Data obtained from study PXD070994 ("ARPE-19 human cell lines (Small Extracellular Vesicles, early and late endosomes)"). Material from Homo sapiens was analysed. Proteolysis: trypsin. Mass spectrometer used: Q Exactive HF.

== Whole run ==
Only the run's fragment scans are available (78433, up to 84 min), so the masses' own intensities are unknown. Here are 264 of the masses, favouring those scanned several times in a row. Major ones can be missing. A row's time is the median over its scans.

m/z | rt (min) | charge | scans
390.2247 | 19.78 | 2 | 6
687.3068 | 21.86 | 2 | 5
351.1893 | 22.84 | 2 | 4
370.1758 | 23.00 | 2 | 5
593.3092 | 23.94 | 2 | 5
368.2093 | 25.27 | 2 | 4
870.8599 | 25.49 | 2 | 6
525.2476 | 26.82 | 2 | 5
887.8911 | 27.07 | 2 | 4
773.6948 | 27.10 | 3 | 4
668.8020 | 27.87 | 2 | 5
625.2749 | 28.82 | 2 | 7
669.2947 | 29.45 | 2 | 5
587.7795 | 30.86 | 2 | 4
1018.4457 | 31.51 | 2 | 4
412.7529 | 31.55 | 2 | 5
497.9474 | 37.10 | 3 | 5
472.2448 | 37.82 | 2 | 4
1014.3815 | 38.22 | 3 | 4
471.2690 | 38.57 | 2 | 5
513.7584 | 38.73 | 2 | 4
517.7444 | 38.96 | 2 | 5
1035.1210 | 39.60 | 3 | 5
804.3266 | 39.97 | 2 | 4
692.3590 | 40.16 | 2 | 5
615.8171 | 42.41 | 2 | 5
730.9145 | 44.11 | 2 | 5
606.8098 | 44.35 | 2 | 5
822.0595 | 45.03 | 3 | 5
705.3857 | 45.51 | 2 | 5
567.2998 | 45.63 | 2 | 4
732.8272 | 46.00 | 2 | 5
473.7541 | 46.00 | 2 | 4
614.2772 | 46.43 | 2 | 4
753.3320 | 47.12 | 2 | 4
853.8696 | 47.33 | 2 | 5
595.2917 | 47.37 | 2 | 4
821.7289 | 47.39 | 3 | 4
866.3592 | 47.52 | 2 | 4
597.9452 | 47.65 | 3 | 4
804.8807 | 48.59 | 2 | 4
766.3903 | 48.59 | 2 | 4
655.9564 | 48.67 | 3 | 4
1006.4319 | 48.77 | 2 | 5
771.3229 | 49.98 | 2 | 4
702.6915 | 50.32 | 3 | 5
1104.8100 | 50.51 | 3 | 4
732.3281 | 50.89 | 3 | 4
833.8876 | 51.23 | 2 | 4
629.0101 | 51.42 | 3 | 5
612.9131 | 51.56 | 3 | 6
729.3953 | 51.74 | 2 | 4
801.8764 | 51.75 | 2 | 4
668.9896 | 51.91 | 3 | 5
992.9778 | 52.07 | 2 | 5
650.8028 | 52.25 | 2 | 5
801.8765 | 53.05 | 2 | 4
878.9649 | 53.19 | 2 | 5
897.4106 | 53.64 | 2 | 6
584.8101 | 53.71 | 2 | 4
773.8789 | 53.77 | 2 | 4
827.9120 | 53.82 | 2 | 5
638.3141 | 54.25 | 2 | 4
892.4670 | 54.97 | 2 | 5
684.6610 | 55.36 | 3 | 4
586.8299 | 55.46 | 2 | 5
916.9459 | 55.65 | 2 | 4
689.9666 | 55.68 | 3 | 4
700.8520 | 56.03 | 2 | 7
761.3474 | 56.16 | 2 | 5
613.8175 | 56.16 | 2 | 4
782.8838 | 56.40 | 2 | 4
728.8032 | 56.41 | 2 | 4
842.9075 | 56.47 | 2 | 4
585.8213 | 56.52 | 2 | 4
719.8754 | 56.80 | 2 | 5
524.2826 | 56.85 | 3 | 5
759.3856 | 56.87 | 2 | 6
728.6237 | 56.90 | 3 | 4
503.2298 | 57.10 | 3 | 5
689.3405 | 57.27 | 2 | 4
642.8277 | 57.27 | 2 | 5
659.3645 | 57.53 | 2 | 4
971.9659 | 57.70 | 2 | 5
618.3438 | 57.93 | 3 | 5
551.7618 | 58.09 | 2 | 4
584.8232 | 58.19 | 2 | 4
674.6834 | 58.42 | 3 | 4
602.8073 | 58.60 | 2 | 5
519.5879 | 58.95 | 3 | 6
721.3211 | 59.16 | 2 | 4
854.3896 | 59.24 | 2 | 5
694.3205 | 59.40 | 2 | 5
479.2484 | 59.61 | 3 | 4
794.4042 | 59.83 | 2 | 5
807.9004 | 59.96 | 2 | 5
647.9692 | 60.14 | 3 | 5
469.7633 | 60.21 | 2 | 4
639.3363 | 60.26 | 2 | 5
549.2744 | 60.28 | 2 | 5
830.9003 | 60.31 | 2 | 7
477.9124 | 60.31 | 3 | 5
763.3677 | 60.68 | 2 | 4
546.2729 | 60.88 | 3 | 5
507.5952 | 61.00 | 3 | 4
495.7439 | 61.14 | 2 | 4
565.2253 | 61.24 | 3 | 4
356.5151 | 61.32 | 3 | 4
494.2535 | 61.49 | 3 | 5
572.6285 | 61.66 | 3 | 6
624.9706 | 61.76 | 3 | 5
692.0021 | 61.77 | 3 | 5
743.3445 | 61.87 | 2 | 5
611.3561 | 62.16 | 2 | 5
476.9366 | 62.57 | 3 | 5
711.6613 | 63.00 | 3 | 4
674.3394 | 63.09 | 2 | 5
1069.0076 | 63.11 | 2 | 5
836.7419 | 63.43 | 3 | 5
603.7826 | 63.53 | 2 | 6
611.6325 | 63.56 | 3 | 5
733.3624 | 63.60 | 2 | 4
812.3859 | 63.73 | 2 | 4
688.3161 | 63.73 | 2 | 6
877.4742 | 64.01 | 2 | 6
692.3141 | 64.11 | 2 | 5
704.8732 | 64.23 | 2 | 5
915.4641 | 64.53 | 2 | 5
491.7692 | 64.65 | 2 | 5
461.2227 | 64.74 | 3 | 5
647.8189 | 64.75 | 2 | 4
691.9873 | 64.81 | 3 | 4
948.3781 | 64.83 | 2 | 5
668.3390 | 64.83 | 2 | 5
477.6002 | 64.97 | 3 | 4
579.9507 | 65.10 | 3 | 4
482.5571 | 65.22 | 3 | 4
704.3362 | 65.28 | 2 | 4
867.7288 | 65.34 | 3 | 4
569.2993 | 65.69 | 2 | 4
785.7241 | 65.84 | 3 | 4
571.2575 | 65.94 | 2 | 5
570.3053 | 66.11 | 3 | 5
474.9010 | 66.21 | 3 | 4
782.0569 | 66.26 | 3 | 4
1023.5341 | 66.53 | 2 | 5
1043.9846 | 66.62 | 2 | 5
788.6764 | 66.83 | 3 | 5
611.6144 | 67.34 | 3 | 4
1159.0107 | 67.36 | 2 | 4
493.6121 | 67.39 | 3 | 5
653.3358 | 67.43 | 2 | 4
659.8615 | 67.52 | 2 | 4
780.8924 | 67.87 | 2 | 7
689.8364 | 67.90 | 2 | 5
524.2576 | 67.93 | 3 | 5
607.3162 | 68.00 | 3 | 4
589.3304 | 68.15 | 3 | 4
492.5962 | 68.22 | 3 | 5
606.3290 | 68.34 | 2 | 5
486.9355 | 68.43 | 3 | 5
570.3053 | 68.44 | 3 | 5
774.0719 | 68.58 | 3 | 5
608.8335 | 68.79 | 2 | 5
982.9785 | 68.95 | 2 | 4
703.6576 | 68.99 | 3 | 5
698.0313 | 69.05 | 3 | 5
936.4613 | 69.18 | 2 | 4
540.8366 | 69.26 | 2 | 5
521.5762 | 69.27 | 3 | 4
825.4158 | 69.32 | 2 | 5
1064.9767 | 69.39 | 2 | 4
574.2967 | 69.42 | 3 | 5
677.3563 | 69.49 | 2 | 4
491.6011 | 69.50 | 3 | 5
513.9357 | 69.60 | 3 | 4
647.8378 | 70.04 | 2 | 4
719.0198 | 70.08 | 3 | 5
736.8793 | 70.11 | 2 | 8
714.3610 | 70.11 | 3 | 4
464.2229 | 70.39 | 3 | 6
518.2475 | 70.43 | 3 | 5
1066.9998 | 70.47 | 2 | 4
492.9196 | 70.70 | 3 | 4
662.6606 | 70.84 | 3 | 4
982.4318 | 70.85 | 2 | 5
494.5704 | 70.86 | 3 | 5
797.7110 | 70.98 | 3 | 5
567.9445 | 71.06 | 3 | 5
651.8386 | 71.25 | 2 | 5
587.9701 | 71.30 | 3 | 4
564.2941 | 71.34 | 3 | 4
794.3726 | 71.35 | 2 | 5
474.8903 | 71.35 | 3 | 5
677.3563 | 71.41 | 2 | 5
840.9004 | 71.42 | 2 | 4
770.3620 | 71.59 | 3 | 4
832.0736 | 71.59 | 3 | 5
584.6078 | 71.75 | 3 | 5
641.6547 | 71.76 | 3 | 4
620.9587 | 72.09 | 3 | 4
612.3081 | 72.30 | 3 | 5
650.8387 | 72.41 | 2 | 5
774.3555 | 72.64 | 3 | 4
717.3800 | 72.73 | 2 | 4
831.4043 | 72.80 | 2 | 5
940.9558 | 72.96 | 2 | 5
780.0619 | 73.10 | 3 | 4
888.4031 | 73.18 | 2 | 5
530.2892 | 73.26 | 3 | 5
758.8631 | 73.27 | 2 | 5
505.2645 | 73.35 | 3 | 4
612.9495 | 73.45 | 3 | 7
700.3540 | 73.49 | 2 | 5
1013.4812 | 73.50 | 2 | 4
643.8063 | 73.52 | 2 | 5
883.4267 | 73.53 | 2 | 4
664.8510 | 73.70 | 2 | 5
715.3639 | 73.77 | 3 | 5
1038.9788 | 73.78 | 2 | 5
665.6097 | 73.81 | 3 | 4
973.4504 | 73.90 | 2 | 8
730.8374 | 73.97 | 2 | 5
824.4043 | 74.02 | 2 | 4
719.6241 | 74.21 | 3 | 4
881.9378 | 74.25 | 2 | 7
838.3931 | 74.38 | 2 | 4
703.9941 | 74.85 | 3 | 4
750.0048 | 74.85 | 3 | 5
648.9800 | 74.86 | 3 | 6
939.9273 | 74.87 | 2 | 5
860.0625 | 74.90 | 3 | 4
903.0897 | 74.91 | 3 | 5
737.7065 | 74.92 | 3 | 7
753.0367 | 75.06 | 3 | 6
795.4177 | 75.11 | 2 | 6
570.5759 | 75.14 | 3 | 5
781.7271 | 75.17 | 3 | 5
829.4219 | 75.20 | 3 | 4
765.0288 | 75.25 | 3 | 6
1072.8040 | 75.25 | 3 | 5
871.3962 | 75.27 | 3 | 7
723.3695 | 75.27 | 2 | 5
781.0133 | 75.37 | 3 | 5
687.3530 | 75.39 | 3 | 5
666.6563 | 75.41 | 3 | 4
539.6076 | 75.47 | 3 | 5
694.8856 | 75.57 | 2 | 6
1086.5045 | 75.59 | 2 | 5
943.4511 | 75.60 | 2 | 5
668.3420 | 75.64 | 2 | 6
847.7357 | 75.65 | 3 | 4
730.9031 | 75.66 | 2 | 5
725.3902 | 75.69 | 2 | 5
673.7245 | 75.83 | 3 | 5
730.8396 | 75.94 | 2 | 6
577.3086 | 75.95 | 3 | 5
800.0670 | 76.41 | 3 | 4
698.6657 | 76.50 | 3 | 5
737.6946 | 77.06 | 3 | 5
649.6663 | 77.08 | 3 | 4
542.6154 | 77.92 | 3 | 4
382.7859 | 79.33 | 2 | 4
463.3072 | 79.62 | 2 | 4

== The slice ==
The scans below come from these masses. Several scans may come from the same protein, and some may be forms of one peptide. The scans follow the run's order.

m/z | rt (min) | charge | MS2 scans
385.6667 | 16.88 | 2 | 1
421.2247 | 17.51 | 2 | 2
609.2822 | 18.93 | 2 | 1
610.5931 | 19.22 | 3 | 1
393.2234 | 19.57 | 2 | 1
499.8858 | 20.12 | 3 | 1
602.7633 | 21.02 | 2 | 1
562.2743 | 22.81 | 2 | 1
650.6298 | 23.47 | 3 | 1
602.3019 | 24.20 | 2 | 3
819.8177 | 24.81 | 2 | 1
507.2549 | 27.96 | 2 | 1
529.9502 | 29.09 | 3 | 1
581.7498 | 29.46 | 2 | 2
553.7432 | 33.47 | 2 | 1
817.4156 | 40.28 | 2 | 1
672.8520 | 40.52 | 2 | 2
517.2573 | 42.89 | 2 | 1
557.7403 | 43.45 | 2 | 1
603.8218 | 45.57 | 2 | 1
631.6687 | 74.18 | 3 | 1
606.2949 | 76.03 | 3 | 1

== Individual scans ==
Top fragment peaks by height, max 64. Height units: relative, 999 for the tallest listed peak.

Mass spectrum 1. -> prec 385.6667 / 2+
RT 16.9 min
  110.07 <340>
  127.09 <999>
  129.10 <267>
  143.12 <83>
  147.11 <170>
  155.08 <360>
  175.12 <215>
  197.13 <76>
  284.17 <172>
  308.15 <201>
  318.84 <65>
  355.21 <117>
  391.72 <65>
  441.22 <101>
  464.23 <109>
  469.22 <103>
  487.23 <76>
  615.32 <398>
Fragment assignments: none made
Proposed peptides: no reliable match

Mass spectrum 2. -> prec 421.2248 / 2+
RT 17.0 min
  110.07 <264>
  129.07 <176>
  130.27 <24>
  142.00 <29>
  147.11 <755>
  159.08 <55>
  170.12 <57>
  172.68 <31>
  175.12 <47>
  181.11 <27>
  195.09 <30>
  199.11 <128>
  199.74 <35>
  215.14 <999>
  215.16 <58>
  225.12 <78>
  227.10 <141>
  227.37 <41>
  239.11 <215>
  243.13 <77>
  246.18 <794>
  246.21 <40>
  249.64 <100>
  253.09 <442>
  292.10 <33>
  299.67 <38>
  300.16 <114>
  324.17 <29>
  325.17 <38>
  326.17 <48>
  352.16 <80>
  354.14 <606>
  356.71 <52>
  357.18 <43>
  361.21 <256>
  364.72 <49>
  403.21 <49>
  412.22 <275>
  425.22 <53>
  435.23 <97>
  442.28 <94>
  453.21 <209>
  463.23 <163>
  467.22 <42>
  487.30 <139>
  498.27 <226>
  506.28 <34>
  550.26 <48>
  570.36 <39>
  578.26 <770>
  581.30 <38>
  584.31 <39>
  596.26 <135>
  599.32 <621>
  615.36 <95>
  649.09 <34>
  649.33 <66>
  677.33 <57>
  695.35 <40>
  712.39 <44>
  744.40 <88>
Fragment assignments: 147.11 [y1]; 246.18 [y2]; 361.21 [y3]; 498.27 [y4]; 249.64 [y4²⁺]; 599.32 [y5]; 300.16 [y5²⁺]; 712.39 [y6]; 356.71 [y6²⁺]; 243.13 [b2]; 596.26 [b5]; 581.30 [y5-H2O]; 225.12 [b2-H2O]; 326.17 [b3-H2O]; 463.23 [b4-H2O]; 578.26 [b5-H2O]; 677.33 [b6-H2O]; 215.14 [a2]; 412.22 [p-H2O²⁺]; 239.11 [int(TH)]; 253.09 [int(HD)]; 352.16 [int(HDV)]; 354.14 [int(THD)]; 453.21 [int(THDV)]; 467.22 [int(ITHD)]; 110.07 [H immonium]
Proposed peptides: {"EITHDVK": "99%"}

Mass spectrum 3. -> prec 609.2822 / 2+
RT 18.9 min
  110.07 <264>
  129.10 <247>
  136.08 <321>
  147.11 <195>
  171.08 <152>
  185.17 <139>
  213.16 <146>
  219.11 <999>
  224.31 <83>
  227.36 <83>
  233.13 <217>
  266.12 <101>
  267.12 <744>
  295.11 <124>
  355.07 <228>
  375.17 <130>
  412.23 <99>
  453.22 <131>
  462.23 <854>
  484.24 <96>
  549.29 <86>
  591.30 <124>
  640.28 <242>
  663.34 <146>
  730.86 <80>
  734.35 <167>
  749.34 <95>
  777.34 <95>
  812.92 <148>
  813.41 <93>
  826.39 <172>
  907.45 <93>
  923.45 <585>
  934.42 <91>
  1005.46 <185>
Fragment assignments: 147.11 [y1]; 412.23 [y3]; 549.29 [y4]; 826.39 [y6]; 923.45 [y7]; 462.23 [y7²⁺]; 295.11 [b2]; 129.10 [y1-H2O]; 267.12 [a2]; 266.12 [int(HQ)]; 640.28 [int(PYNHQ)]; 777.34 [int(PYNHQH)]; 110.07 [H immonium]; 136.08 [Y immonium]
Proposed peptides: {"YMPYNHQHK": "99%"}

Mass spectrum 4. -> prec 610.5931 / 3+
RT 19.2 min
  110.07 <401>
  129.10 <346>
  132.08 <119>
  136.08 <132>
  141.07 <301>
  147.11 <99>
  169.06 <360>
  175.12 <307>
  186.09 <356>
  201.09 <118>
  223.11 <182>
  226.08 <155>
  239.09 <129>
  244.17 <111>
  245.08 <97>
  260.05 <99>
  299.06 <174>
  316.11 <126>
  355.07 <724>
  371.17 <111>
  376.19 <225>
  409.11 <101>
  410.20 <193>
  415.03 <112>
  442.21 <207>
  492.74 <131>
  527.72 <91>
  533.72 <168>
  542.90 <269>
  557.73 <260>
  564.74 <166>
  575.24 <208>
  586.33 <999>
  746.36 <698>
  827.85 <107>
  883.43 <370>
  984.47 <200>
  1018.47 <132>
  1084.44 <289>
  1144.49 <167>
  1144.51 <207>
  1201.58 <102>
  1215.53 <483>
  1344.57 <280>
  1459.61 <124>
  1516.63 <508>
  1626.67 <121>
Fragment assignments: 175.12 [y1]; 376.19 [y3]; 586.33 [y5]; 746.36 [y6]; 883.43 [y7]; 442.21 [y7²⁺]; 984.47 [y8]; 492.74 [y8²⁺]; 1144.49 [y9]; 1215.53 [y10]; 1344.57 [y11]; 1459.61 [y12]; 1516.63 [y13]; 186.09 [b2]; 371.17 [b4]; 1626.67 [y14-H2O]; 169.06 [b2-NH3]; 201.09 [int(EA)]; 245.08 [int(DE)]; 316.11 [int(DEA)]; 110.07 [H immonium]
Proposed peptides: {"ANQGDEAC[+57.0215]THC[+57.0215]PINSR": "99%"}

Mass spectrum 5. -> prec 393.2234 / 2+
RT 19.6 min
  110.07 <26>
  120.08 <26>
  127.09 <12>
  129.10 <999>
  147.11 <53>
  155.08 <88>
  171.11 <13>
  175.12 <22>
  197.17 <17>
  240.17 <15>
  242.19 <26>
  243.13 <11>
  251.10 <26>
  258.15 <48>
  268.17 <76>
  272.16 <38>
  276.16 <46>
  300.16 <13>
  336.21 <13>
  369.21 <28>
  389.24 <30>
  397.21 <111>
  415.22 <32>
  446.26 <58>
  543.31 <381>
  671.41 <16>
Fragment assignments: 147.11 [y1]; 276.16 [y2]; 389.24 [y3]; 171.11 [b2]; 268.17 [b3]; 397.21 [b4]; 129.10 [y1-H2O]; 258.15 [y2-H2O]; 240.17 [a3]; 369.21 [a4]
Proposed peptides: {"GLPELEK": "80%", "IEGIPEK": "15%"}
The evidence is split between these peptides.

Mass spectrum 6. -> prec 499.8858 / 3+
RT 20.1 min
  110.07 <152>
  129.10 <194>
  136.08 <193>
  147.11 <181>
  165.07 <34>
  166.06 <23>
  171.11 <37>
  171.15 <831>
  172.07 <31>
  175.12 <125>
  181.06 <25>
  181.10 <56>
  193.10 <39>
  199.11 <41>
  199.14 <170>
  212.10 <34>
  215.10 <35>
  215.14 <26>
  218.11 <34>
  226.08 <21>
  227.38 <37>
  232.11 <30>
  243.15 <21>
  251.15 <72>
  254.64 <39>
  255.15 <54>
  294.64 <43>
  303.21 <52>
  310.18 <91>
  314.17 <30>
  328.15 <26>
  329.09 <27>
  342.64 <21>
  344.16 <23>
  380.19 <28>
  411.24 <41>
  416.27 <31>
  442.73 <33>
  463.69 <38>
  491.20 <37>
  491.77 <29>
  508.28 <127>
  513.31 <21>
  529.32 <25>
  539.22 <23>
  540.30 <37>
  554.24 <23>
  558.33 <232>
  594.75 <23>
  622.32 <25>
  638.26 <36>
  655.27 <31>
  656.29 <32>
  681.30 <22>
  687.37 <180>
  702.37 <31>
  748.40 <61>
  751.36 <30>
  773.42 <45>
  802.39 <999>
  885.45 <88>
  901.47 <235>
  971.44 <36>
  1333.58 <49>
Fragment assignments: 147.11 [y1]; 310.18 [y2]; 508.28 [y4]; 254.64 [y4²⁺]; 622.32 [y5]; 751.36 [y6]; 971.44 [y8]; 129.10 [y1-H2O]; 1333.58 [y11-NH3]; 212.10 [b2-CH4SO]; 110.07 [H immonium]; 136.08 [Y immonium]
Proposed peptides: {"M[+15.9949]QNHGYENPTYK": "99%"}

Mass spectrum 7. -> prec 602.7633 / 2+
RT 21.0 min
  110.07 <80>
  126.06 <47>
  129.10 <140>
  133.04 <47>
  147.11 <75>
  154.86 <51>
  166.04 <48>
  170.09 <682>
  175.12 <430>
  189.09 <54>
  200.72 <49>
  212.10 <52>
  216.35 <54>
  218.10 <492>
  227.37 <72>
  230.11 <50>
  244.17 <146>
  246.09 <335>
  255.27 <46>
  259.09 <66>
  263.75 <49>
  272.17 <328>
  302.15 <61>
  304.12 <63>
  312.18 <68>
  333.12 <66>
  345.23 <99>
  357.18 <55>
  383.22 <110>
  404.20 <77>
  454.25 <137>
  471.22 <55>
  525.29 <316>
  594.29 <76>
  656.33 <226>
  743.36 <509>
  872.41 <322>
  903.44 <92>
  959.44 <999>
Fragment assignments: 175.12 [y1]; 312.18 [y2]; 383.22 [y3]; 454.25 [y4]; 525.29 [y5]; 656.33 [y6]; 743.36 [y7]; 872.41 [y8]; 959.44 [y9]; 246.09 [b2]; 333.12 [b3]; 471.22 [y9-H2O²⁺]; 218.10 [a2]; 110.07 [H immonium]
Proposed peptides: {"NMSESMAAAHR": "99%"}

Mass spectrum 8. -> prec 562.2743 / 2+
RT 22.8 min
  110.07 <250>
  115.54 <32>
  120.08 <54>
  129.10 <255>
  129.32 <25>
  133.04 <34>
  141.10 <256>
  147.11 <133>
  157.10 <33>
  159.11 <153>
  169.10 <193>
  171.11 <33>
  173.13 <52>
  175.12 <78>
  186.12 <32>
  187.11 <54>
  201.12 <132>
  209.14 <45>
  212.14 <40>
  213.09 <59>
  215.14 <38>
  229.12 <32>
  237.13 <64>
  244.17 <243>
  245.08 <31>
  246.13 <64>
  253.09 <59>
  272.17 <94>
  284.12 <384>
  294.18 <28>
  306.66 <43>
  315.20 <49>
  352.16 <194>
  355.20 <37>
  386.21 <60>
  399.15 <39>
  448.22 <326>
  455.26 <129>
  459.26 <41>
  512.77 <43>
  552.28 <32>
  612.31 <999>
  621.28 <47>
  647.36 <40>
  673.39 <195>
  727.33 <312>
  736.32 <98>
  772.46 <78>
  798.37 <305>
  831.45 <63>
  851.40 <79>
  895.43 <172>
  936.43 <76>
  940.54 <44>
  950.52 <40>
Fragment assignments: 175.12 [y1]; 272.17 [y2]; 386.21 [y3]; 612.31 [y5]; 306.66 [y5²⁺]; 727.33 [y6]; 798.37 [y7]; 895.43 [y8]; 448.22 [y8²⁺]; 229.12 [b2]; 201.12 [a2]; 284.12 [int(DPA)]; 399.15 [int(DPAD)]
Proposed peptides: {"LDPADPENPR": "99%"}

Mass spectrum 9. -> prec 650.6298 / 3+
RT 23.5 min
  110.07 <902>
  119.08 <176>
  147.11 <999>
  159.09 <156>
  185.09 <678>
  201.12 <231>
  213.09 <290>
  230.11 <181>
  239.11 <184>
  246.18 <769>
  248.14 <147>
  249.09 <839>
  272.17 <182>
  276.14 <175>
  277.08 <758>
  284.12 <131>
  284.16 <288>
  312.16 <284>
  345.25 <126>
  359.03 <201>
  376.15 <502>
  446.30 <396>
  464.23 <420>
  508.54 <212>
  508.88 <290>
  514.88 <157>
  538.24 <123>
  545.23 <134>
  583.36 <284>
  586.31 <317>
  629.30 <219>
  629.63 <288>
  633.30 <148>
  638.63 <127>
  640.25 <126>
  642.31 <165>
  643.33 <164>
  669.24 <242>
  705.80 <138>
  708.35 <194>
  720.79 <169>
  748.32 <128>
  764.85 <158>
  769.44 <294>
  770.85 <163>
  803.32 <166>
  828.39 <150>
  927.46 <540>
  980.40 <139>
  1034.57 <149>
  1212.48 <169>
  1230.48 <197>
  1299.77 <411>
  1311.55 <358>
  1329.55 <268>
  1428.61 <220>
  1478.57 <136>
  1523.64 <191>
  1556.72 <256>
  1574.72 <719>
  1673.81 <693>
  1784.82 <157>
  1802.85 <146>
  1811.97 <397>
Fragment assignments: 147.11 [y1]; 246.18 [y2]; 345.25 [y3]; 446.30 [y4]; 583.36 [y5]; 769.44 [y6]; 1034.57 [y8]; 586.31 [y9²⁺]; 643.33 [y10²⁺]; 1574.72 [y12]; 1673.81 [y13]; 1802.85 [y14]; 277.08 [b2]; 376.15 [b3]; 803.32 [b12²⁺]; 1556.72 [y12-H2O]; 828.39 [y13-H2O²⁺]; 1784.82 [y14-H2O]; 213.09 [b2-CH4SO]; 312.16 [b3-CH4SO]; 249.09 [a2]; 629.30 [p-CH4SO³⁺]; 201.12 [int(TV)]; 239.11 [int(HT)]; 110.07 [H immonium]; 159.09 [W immonium]; 629.63 [p-CH4SO³⁺ iso1]
Proposed peptides: {"M[+15.9949]EVC[+57.0215]ENHQHWHTVVK": "99%"}

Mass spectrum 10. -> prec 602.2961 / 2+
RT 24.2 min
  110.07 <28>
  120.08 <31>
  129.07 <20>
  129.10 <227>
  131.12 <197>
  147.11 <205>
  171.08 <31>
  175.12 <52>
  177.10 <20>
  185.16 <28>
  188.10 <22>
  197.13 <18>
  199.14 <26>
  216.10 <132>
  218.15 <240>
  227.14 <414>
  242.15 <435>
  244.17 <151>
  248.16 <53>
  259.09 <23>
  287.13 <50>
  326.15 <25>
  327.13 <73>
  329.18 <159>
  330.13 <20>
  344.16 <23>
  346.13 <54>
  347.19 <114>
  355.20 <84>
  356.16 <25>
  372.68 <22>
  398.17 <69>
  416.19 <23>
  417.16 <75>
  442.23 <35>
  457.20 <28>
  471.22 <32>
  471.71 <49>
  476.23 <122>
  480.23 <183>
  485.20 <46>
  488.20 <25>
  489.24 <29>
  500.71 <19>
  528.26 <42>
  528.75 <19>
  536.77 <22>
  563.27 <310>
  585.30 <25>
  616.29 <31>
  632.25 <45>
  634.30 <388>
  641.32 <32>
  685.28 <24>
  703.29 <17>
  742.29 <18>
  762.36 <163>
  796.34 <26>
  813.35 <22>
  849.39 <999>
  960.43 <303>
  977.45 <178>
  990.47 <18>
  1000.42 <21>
Fragment assignments: 147.11 [y1]; 218.15 [y2]; 347.19 [y3]; 476.23 [y4]; 563.27 [y5]; 634.30 [y6]; 762.36 [y7]; 849.39 [y8]; 977.45 [y9]; 227.14 [b2]; 355.20 [b3]; 442.23 [b4]; 641.32 [b6]; 129.10 [y1-H2O]; 329.18 [y3-H2O]; 372.68 [y7-H2O²⁺]; 960.43 [y9-NH3]; 480.23 [y9-H2O²⁺]; 536.77 [y10-H2O²⁺]; 199.14 [a2]; 188.10 [int(QS-CO)]; 216.10 [int(QS)]; 242.15 [int(LQ)]; 259.09 [int(EE)]; 287.13 [int(SQA)]; 326.15 [int(QSQ-H2O)]; 330.13 [int(EEA)]; 344.16 [int(QSQ)]; 346.13 [int(SEE)]; 417.16 [int(ASEE)]
Proposed peptides: {"[+42.0106]-ALQSQASEEAK": "99%"}

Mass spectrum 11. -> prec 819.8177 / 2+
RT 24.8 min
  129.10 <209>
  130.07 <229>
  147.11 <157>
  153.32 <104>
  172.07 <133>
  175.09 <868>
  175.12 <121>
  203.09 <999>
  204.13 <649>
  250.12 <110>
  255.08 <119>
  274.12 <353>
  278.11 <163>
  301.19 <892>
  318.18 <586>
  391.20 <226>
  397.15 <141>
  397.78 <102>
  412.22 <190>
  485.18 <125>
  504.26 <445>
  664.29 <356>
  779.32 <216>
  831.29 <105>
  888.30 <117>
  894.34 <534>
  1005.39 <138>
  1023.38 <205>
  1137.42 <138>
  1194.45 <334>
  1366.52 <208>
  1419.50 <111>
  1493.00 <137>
Fragment assignments: 147.11 [y1]; 204.13 [y2]; 318.18 [y3]; 504.26 [y4]; 664.29 [y5]; 779.32 [y6]; 894.34 [y7]; 1023.38 [y8]; 1137.42 [y9]; 1194.45 [y10]; 203.09 [b2]; 274.12 [b3]; 129.10 [y1-H2O]; 1005.39 [y8-H2O]; 1419.50 [y13-NH3]; 485.18 [b6-NH3]; 175.09 [a2]; 172.07 [int(GN)]
Proposed peptides: {"MAAGNGNEDDC[+57.0215]WNGK": "99%"}

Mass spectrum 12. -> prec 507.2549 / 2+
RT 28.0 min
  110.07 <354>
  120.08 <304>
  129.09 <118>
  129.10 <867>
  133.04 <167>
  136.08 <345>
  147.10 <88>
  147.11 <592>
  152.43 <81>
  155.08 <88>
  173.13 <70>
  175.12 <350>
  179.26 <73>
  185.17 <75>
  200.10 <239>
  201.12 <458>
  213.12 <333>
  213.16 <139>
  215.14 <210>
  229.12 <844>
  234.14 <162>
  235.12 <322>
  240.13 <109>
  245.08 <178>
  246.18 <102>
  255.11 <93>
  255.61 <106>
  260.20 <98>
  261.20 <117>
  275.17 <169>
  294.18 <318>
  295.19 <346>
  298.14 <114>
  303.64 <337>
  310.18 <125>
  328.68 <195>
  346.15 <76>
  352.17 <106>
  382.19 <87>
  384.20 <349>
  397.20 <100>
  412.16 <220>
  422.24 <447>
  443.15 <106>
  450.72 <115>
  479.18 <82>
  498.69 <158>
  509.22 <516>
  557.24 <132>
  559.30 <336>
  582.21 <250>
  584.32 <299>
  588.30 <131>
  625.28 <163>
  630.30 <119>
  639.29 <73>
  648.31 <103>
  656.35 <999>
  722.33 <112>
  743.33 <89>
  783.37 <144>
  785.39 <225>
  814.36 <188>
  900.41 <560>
Fragment assignments: 147.11 [y1]; 275.17 [y3]; 422.24 [y4]; 559.30 [y5]; 656.35 [y6]; 328.68 [y6²⁺]; 785.39 [y7]; 900.41 [y8]; 450.72 [y8²⁺]; 229.12 [b2]; 129.10 [y1-H2O]; 384.20 [y7-H2O²⁺]; 201.12 [a2]; 382.19 [int(PHF)]; 110.07 [H immonium]; 120.08 [F immonium]
Proposed peptides: {"LDEPHFGAK": "99%"}

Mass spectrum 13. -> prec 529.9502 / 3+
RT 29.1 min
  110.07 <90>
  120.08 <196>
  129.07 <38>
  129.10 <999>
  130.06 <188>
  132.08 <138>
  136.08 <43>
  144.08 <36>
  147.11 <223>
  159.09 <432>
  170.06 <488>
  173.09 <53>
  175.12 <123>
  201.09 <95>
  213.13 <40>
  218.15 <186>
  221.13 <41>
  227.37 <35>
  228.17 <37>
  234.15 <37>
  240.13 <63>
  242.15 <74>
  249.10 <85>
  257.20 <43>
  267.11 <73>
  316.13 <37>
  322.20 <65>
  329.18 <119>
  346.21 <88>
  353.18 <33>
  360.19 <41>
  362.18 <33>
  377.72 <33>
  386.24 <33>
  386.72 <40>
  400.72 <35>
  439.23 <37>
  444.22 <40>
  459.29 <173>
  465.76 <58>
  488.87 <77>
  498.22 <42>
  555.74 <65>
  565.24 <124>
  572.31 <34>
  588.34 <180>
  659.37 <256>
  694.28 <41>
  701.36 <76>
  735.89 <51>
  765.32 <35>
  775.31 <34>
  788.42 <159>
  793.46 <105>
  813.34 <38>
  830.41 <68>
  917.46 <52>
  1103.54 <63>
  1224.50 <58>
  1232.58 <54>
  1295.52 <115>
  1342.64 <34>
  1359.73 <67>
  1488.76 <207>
Fragment assignments: 147.11 [y1]; 218.15 [y2]; 346.21 [y3]; 459.29 [y4]; 588.34 [y5]; 659.37 [y6]; 788.42 [y7]; 917.46 [y8]; 1103.54 [y9]; 1232.58 [y10]; 1488.76 [y12]; 228.17 [b2]; 400.72 [b6²⁺]; 129.10 [y1-H2O]; 329.18 [y3-NH3]; 1342.64 [y11-H2O]; 735.89 [y12-H2O²⁺]; 386.24 [int(KKE)]; 444.22 [int(KEW)]; 159.09 [W immonium]
Proposed peptides: {"VKKEWEEAELQAK": "99%"}

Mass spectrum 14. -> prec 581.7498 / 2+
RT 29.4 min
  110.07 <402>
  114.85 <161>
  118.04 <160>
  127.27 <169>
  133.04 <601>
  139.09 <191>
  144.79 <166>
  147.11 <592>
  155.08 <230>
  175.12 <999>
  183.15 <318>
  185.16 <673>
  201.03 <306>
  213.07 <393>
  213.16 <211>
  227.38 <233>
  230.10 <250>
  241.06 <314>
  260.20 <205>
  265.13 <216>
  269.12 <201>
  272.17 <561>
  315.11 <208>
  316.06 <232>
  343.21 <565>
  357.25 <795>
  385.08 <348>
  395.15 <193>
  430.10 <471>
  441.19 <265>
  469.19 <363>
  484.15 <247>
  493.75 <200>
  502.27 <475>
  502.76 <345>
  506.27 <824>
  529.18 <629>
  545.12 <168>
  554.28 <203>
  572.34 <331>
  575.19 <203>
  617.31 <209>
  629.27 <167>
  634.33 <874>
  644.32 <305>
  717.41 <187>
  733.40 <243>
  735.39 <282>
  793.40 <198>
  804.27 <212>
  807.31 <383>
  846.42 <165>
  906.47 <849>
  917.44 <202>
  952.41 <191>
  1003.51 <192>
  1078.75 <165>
Fragment assignments: 175.12 [y1]; 272.17 [y2]; 343.21 [y3]; 506.27 [y4]; 634.33 [y5]; 733.40 [y6]; 201.03 [b2]; 316.06 [b3]; 430.10 [b4]; 529.18 [b5]; 617.31 [y5-NH3]
Proposed peptides: {"C[+39.9949]GDNVQYAPR": "75%"}

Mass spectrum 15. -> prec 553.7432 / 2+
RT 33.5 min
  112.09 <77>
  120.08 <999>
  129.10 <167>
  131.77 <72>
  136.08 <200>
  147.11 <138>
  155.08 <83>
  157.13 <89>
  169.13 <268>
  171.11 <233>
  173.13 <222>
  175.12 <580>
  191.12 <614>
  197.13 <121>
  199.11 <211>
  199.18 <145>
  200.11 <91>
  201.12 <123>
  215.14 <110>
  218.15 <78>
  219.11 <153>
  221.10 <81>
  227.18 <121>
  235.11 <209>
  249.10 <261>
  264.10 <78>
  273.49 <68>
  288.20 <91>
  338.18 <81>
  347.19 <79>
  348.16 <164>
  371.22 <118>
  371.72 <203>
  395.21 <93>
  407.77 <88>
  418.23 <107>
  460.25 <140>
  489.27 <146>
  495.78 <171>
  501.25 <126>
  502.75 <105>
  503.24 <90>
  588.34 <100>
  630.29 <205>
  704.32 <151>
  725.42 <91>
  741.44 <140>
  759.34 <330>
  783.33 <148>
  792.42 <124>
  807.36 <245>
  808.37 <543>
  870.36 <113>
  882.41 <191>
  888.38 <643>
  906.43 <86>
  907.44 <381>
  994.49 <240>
Fragment assignments: 175.12 [y1]; 338.18 [y2]; 501.25 [y3]; 630.29 [y4]; 759.34 [y5]; 888.38 [y6]; 219.11 [b2]; 870.36 [y6-H2O]; 191.12 [a2]; 112.09 [R-NH3 immonium]; 120.08 [F immonium]; 136.08 [Y immonium]
Proposed peptides: {"AFEEEYYR": "99%"}

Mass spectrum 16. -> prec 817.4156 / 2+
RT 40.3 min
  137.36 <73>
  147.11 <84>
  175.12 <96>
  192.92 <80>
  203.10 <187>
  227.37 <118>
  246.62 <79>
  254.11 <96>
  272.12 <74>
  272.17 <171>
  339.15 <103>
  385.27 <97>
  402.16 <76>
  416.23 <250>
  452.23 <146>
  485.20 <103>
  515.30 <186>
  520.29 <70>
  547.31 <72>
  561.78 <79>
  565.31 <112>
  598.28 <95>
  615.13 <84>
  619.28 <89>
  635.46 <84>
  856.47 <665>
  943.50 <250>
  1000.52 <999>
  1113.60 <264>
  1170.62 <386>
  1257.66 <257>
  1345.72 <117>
Fragment assignments: 175.12 [y1]; 272.17 [y2]; 416.23 [y4]; 515.30 [y5]; 856.47 [y8]; 943.50 [y9]; 1000.52 [y10]; 1113.60 [y11]; 1170.62 [y12]; 1257.66 [y13]; 203.10 [b2]; 272.12 [b3-H2O]
Proposed peptides: {"TTSSSGLGSPMIVGSPR": "99%"}

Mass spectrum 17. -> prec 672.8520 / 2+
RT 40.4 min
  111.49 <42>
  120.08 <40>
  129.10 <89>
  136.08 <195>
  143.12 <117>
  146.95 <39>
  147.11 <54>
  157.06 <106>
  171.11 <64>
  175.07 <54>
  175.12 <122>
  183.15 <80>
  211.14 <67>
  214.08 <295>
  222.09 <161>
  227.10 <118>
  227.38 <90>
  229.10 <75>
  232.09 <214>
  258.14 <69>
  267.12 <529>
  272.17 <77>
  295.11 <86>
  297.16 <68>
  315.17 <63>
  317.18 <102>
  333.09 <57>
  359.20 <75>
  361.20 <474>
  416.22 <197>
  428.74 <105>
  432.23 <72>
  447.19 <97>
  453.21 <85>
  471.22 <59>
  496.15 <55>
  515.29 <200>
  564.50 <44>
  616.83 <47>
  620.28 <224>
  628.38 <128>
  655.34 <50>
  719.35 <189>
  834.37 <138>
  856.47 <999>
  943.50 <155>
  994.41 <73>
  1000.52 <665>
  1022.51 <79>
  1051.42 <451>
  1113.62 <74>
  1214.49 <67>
Relative to scan 16, this peptide measures about 289.13 Da lighter. Recurring here: scan 16's y1, y2, y4, y5, y8, y9, y10 and y11.
Fragment assignments: 175.12 [y1]; 272.17 [y2]; 359.20 [y3]; 416.22 [y4]; 515.29 [y5]; 628.38 [y6]; 856.47 [y8]; 428.74 [y8²⁺]; 943.50 [y9]; 1000.52 [y10]; 1113.62 [y11]; 175.07 [b2]; 232.09 [b3]; 157.06 [b2-H2O]; 214.08 [b3-H2O]; 471.22 [b6-H2O]; 143.12 [int(GL-CO)]; 171.11 [int(GL)]; 229.10 [int(PM)]; 258.14 [int(SGL)]; 315.17 [int(SGLG)]
Proposed peptides: {"SSGLGSPMIVGSPR": "99%"}

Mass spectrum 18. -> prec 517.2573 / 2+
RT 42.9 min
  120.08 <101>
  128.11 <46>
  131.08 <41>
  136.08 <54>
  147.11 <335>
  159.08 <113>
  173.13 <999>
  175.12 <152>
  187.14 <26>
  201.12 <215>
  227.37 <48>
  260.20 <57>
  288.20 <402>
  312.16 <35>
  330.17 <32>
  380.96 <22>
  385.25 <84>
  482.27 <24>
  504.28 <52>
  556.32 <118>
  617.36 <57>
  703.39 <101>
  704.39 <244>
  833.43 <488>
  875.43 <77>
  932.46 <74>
Fragment assignments: 175.12 [y1]; 288.20 [y2]; 385.25 [y3]; 556.32 [y5]; 703.39 [y6]; 875.43 [y8]; 932.46 [y9]; 159.08 [b2]; 482.27 [y4-NH3]; 131.08 [a2]; 120.08 [F immonium]
Proposed peptides: {"TGGDFGNPLR": "99%"}

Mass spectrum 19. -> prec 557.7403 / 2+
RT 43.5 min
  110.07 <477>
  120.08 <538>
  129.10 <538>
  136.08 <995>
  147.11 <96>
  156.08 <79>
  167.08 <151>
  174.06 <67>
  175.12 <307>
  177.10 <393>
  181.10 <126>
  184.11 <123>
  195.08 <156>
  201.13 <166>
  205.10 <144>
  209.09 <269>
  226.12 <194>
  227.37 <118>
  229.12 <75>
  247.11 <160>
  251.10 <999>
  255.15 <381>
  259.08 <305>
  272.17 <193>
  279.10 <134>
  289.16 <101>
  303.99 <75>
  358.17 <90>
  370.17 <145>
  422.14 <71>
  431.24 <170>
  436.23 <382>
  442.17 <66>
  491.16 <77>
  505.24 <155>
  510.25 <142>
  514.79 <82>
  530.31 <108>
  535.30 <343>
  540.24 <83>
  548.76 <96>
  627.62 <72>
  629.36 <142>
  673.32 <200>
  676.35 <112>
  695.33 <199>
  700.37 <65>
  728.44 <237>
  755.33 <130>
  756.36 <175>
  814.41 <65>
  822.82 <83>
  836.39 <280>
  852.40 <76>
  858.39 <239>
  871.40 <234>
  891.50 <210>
Fragment assignments: 147.11 [y1]; 510.25 [y4]; 673.32 [y5]; 836.39 [y6]; 279.10 [b2]; 442.17 [b3]; 129.10 [y1-H2O]; 251.10 [a2]; 120.08 [F immonium]; 136.08 [Y immonium]
Proposed peptides: {"DYYYDTFK": "95%"}
Further peaks fit a co-eluting peptide: GFVEPDHYVVVGAQR, 3+, precursor 558.29. Ions: 175.12 [y1]; 205.10 [b2]; 431.24 [y4]; 530.31 [y5]; 728.44 [y7]; 891.50 [y8]

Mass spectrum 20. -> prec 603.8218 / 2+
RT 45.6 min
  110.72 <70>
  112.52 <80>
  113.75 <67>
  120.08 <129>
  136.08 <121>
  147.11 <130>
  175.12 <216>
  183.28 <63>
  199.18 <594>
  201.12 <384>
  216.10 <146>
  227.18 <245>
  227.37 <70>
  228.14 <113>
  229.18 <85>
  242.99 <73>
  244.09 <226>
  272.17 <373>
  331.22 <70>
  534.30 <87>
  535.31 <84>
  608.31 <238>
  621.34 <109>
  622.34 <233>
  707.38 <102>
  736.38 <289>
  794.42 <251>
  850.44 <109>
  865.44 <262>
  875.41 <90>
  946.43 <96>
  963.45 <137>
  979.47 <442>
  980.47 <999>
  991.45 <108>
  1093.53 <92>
Fragment assignments: none made
Proposed peptides: unassigned

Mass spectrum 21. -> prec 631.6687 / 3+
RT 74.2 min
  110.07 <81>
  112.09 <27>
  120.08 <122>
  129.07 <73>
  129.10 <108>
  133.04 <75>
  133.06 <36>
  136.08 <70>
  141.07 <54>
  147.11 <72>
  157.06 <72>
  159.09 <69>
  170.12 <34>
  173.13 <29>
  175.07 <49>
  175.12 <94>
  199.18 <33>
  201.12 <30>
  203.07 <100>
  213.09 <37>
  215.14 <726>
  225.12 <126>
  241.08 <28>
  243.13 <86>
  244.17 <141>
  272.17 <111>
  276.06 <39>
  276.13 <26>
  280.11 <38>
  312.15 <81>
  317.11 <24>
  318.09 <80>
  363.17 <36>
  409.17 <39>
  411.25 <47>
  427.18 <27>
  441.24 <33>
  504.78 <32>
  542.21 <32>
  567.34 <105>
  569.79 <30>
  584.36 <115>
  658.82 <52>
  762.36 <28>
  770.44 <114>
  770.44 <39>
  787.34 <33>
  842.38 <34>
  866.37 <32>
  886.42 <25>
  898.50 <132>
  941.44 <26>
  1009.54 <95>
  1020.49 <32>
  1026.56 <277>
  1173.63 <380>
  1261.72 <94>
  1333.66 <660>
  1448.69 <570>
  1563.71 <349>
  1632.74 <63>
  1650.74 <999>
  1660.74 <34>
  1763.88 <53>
Fragment assignments: none made
Proposed peptides: unknown

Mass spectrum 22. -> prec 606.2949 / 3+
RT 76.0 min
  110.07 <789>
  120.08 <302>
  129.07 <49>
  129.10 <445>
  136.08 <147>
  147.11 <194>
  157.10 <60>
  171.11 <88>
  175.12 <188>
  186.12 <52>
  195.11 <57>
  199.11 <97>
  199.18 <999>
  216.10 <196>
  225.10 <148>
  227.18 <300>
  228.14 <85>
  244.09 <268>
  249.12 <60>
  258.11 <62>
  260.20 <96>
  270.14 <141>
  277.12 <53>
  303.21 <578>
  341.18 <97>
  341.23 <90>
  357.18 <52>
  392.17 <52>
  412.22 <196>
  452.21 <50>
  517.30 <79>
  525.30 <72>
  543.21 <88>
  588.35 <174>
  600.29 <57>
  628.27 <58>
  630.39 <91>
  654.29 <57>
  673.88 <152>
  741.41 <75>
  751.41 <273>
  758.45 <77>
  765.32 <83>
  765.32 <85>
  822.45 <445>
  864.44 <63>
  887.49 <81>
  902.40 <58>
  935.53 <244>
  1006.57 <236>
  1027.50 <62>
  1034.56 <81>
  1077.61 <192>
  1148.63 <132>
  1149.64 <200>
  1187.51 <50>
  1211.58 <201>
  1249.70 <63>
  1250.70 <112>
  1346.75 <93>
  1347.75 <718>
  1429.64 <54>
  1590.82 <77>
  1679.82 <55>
Fragment assignments: 147.11 [y1]; 260.20 [y2]; 517.30 [y4]; 630.39 [y5]; 758.45 [y6]; 887.49 [y7]; 1034.56 [y8]; 1679.82 [y14]; 225.10 [b2]; 654.29 [b6]; 392.17 [b7²⁺]; 1187.51 [b10]; 1429.64 [b12]; 129.10 [y1-H2O]; 741.41 [y6-NH3]; 765.32 [b7-H2O]; 600.29 [p-H2O³⁺]; 110.07 [H immonium]; 120.08 [F immonium]
Proposed peptides: {"HSDEGKEFEQIEQLK": "99%"}

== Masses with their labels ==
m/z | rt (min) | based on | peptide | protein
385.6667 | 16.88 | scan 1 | unassigned | -
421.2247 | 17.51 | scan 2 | EITHDVK | APLP2
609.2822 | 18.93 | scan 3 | YMPYNHQHK | FADS1
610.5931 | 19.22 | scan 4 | ANQGDEAC[+57.0215]THC[+57.0215]PINSR | EPHB2
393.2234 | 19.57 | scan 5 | GLPELEK (uncertain) | MAPK12, if the peptide is right
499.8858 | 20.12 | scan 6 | M[+15.9949]QNHGYENPTYK | APLP2
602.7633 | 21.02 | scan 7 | NMSESMAAAHR | NDFIP2
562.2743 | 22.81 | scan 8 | LDPADPENPR | SLC30A1
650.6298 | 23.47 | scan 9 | M[+15.9949]EVC[+57.0215]ENHQHWHTVVK | APLP2
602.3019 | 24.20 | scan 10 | [+42.0106]-ALQSQASEEAK | SLC16A2
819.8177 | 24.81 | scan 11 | MAAGNGNEDDC[+57.0215]WNGK | GPC4
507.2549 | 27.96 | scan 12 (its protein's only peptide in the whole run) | LDEPHFGAK | PPM1L (rests on one peptide)
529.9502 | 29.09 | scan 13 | VKKEWEEAELQAK | APLP2
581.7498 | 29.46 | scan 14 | C[+39.9949]GDNVQYAPR (uncertain) | EPHB2, if the peptide is right
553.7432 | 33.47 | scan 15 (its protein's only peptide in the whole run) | AFEEEYYR | STEAP2 (rests on one peptide)
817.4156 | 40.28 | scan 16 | TTSSSGLGSPMIVGSPR | MYADM
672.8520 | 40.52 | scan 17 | SSGLGSPMIVGSPR | MYADM
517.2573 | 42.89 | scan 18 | TGGDFGNPLR | RAB6A
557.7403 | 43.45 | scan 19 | DYYYDTFK | APLP2
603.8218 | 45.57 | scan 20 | unassigned | -
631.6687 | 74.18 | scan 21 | unassigned | -
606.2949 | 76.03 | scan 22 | HSDEGKEFEQIEQLK | EMB

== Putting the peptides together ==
- Scans 2, 6, 9, 13 and 19: 5 peptides of Amyloid beta precursor like protein 2 (APLP2, Q06481). These scans cover residues 157-171, 272-279, 301-307, 408-420 and 745-756 of its 763 residues.
- Scans 16 and 17: 2 peptides of Myeloid-associated differentiation marker (MYADM, Q96S97). These scans cover residues 14-30 of its 322 residues.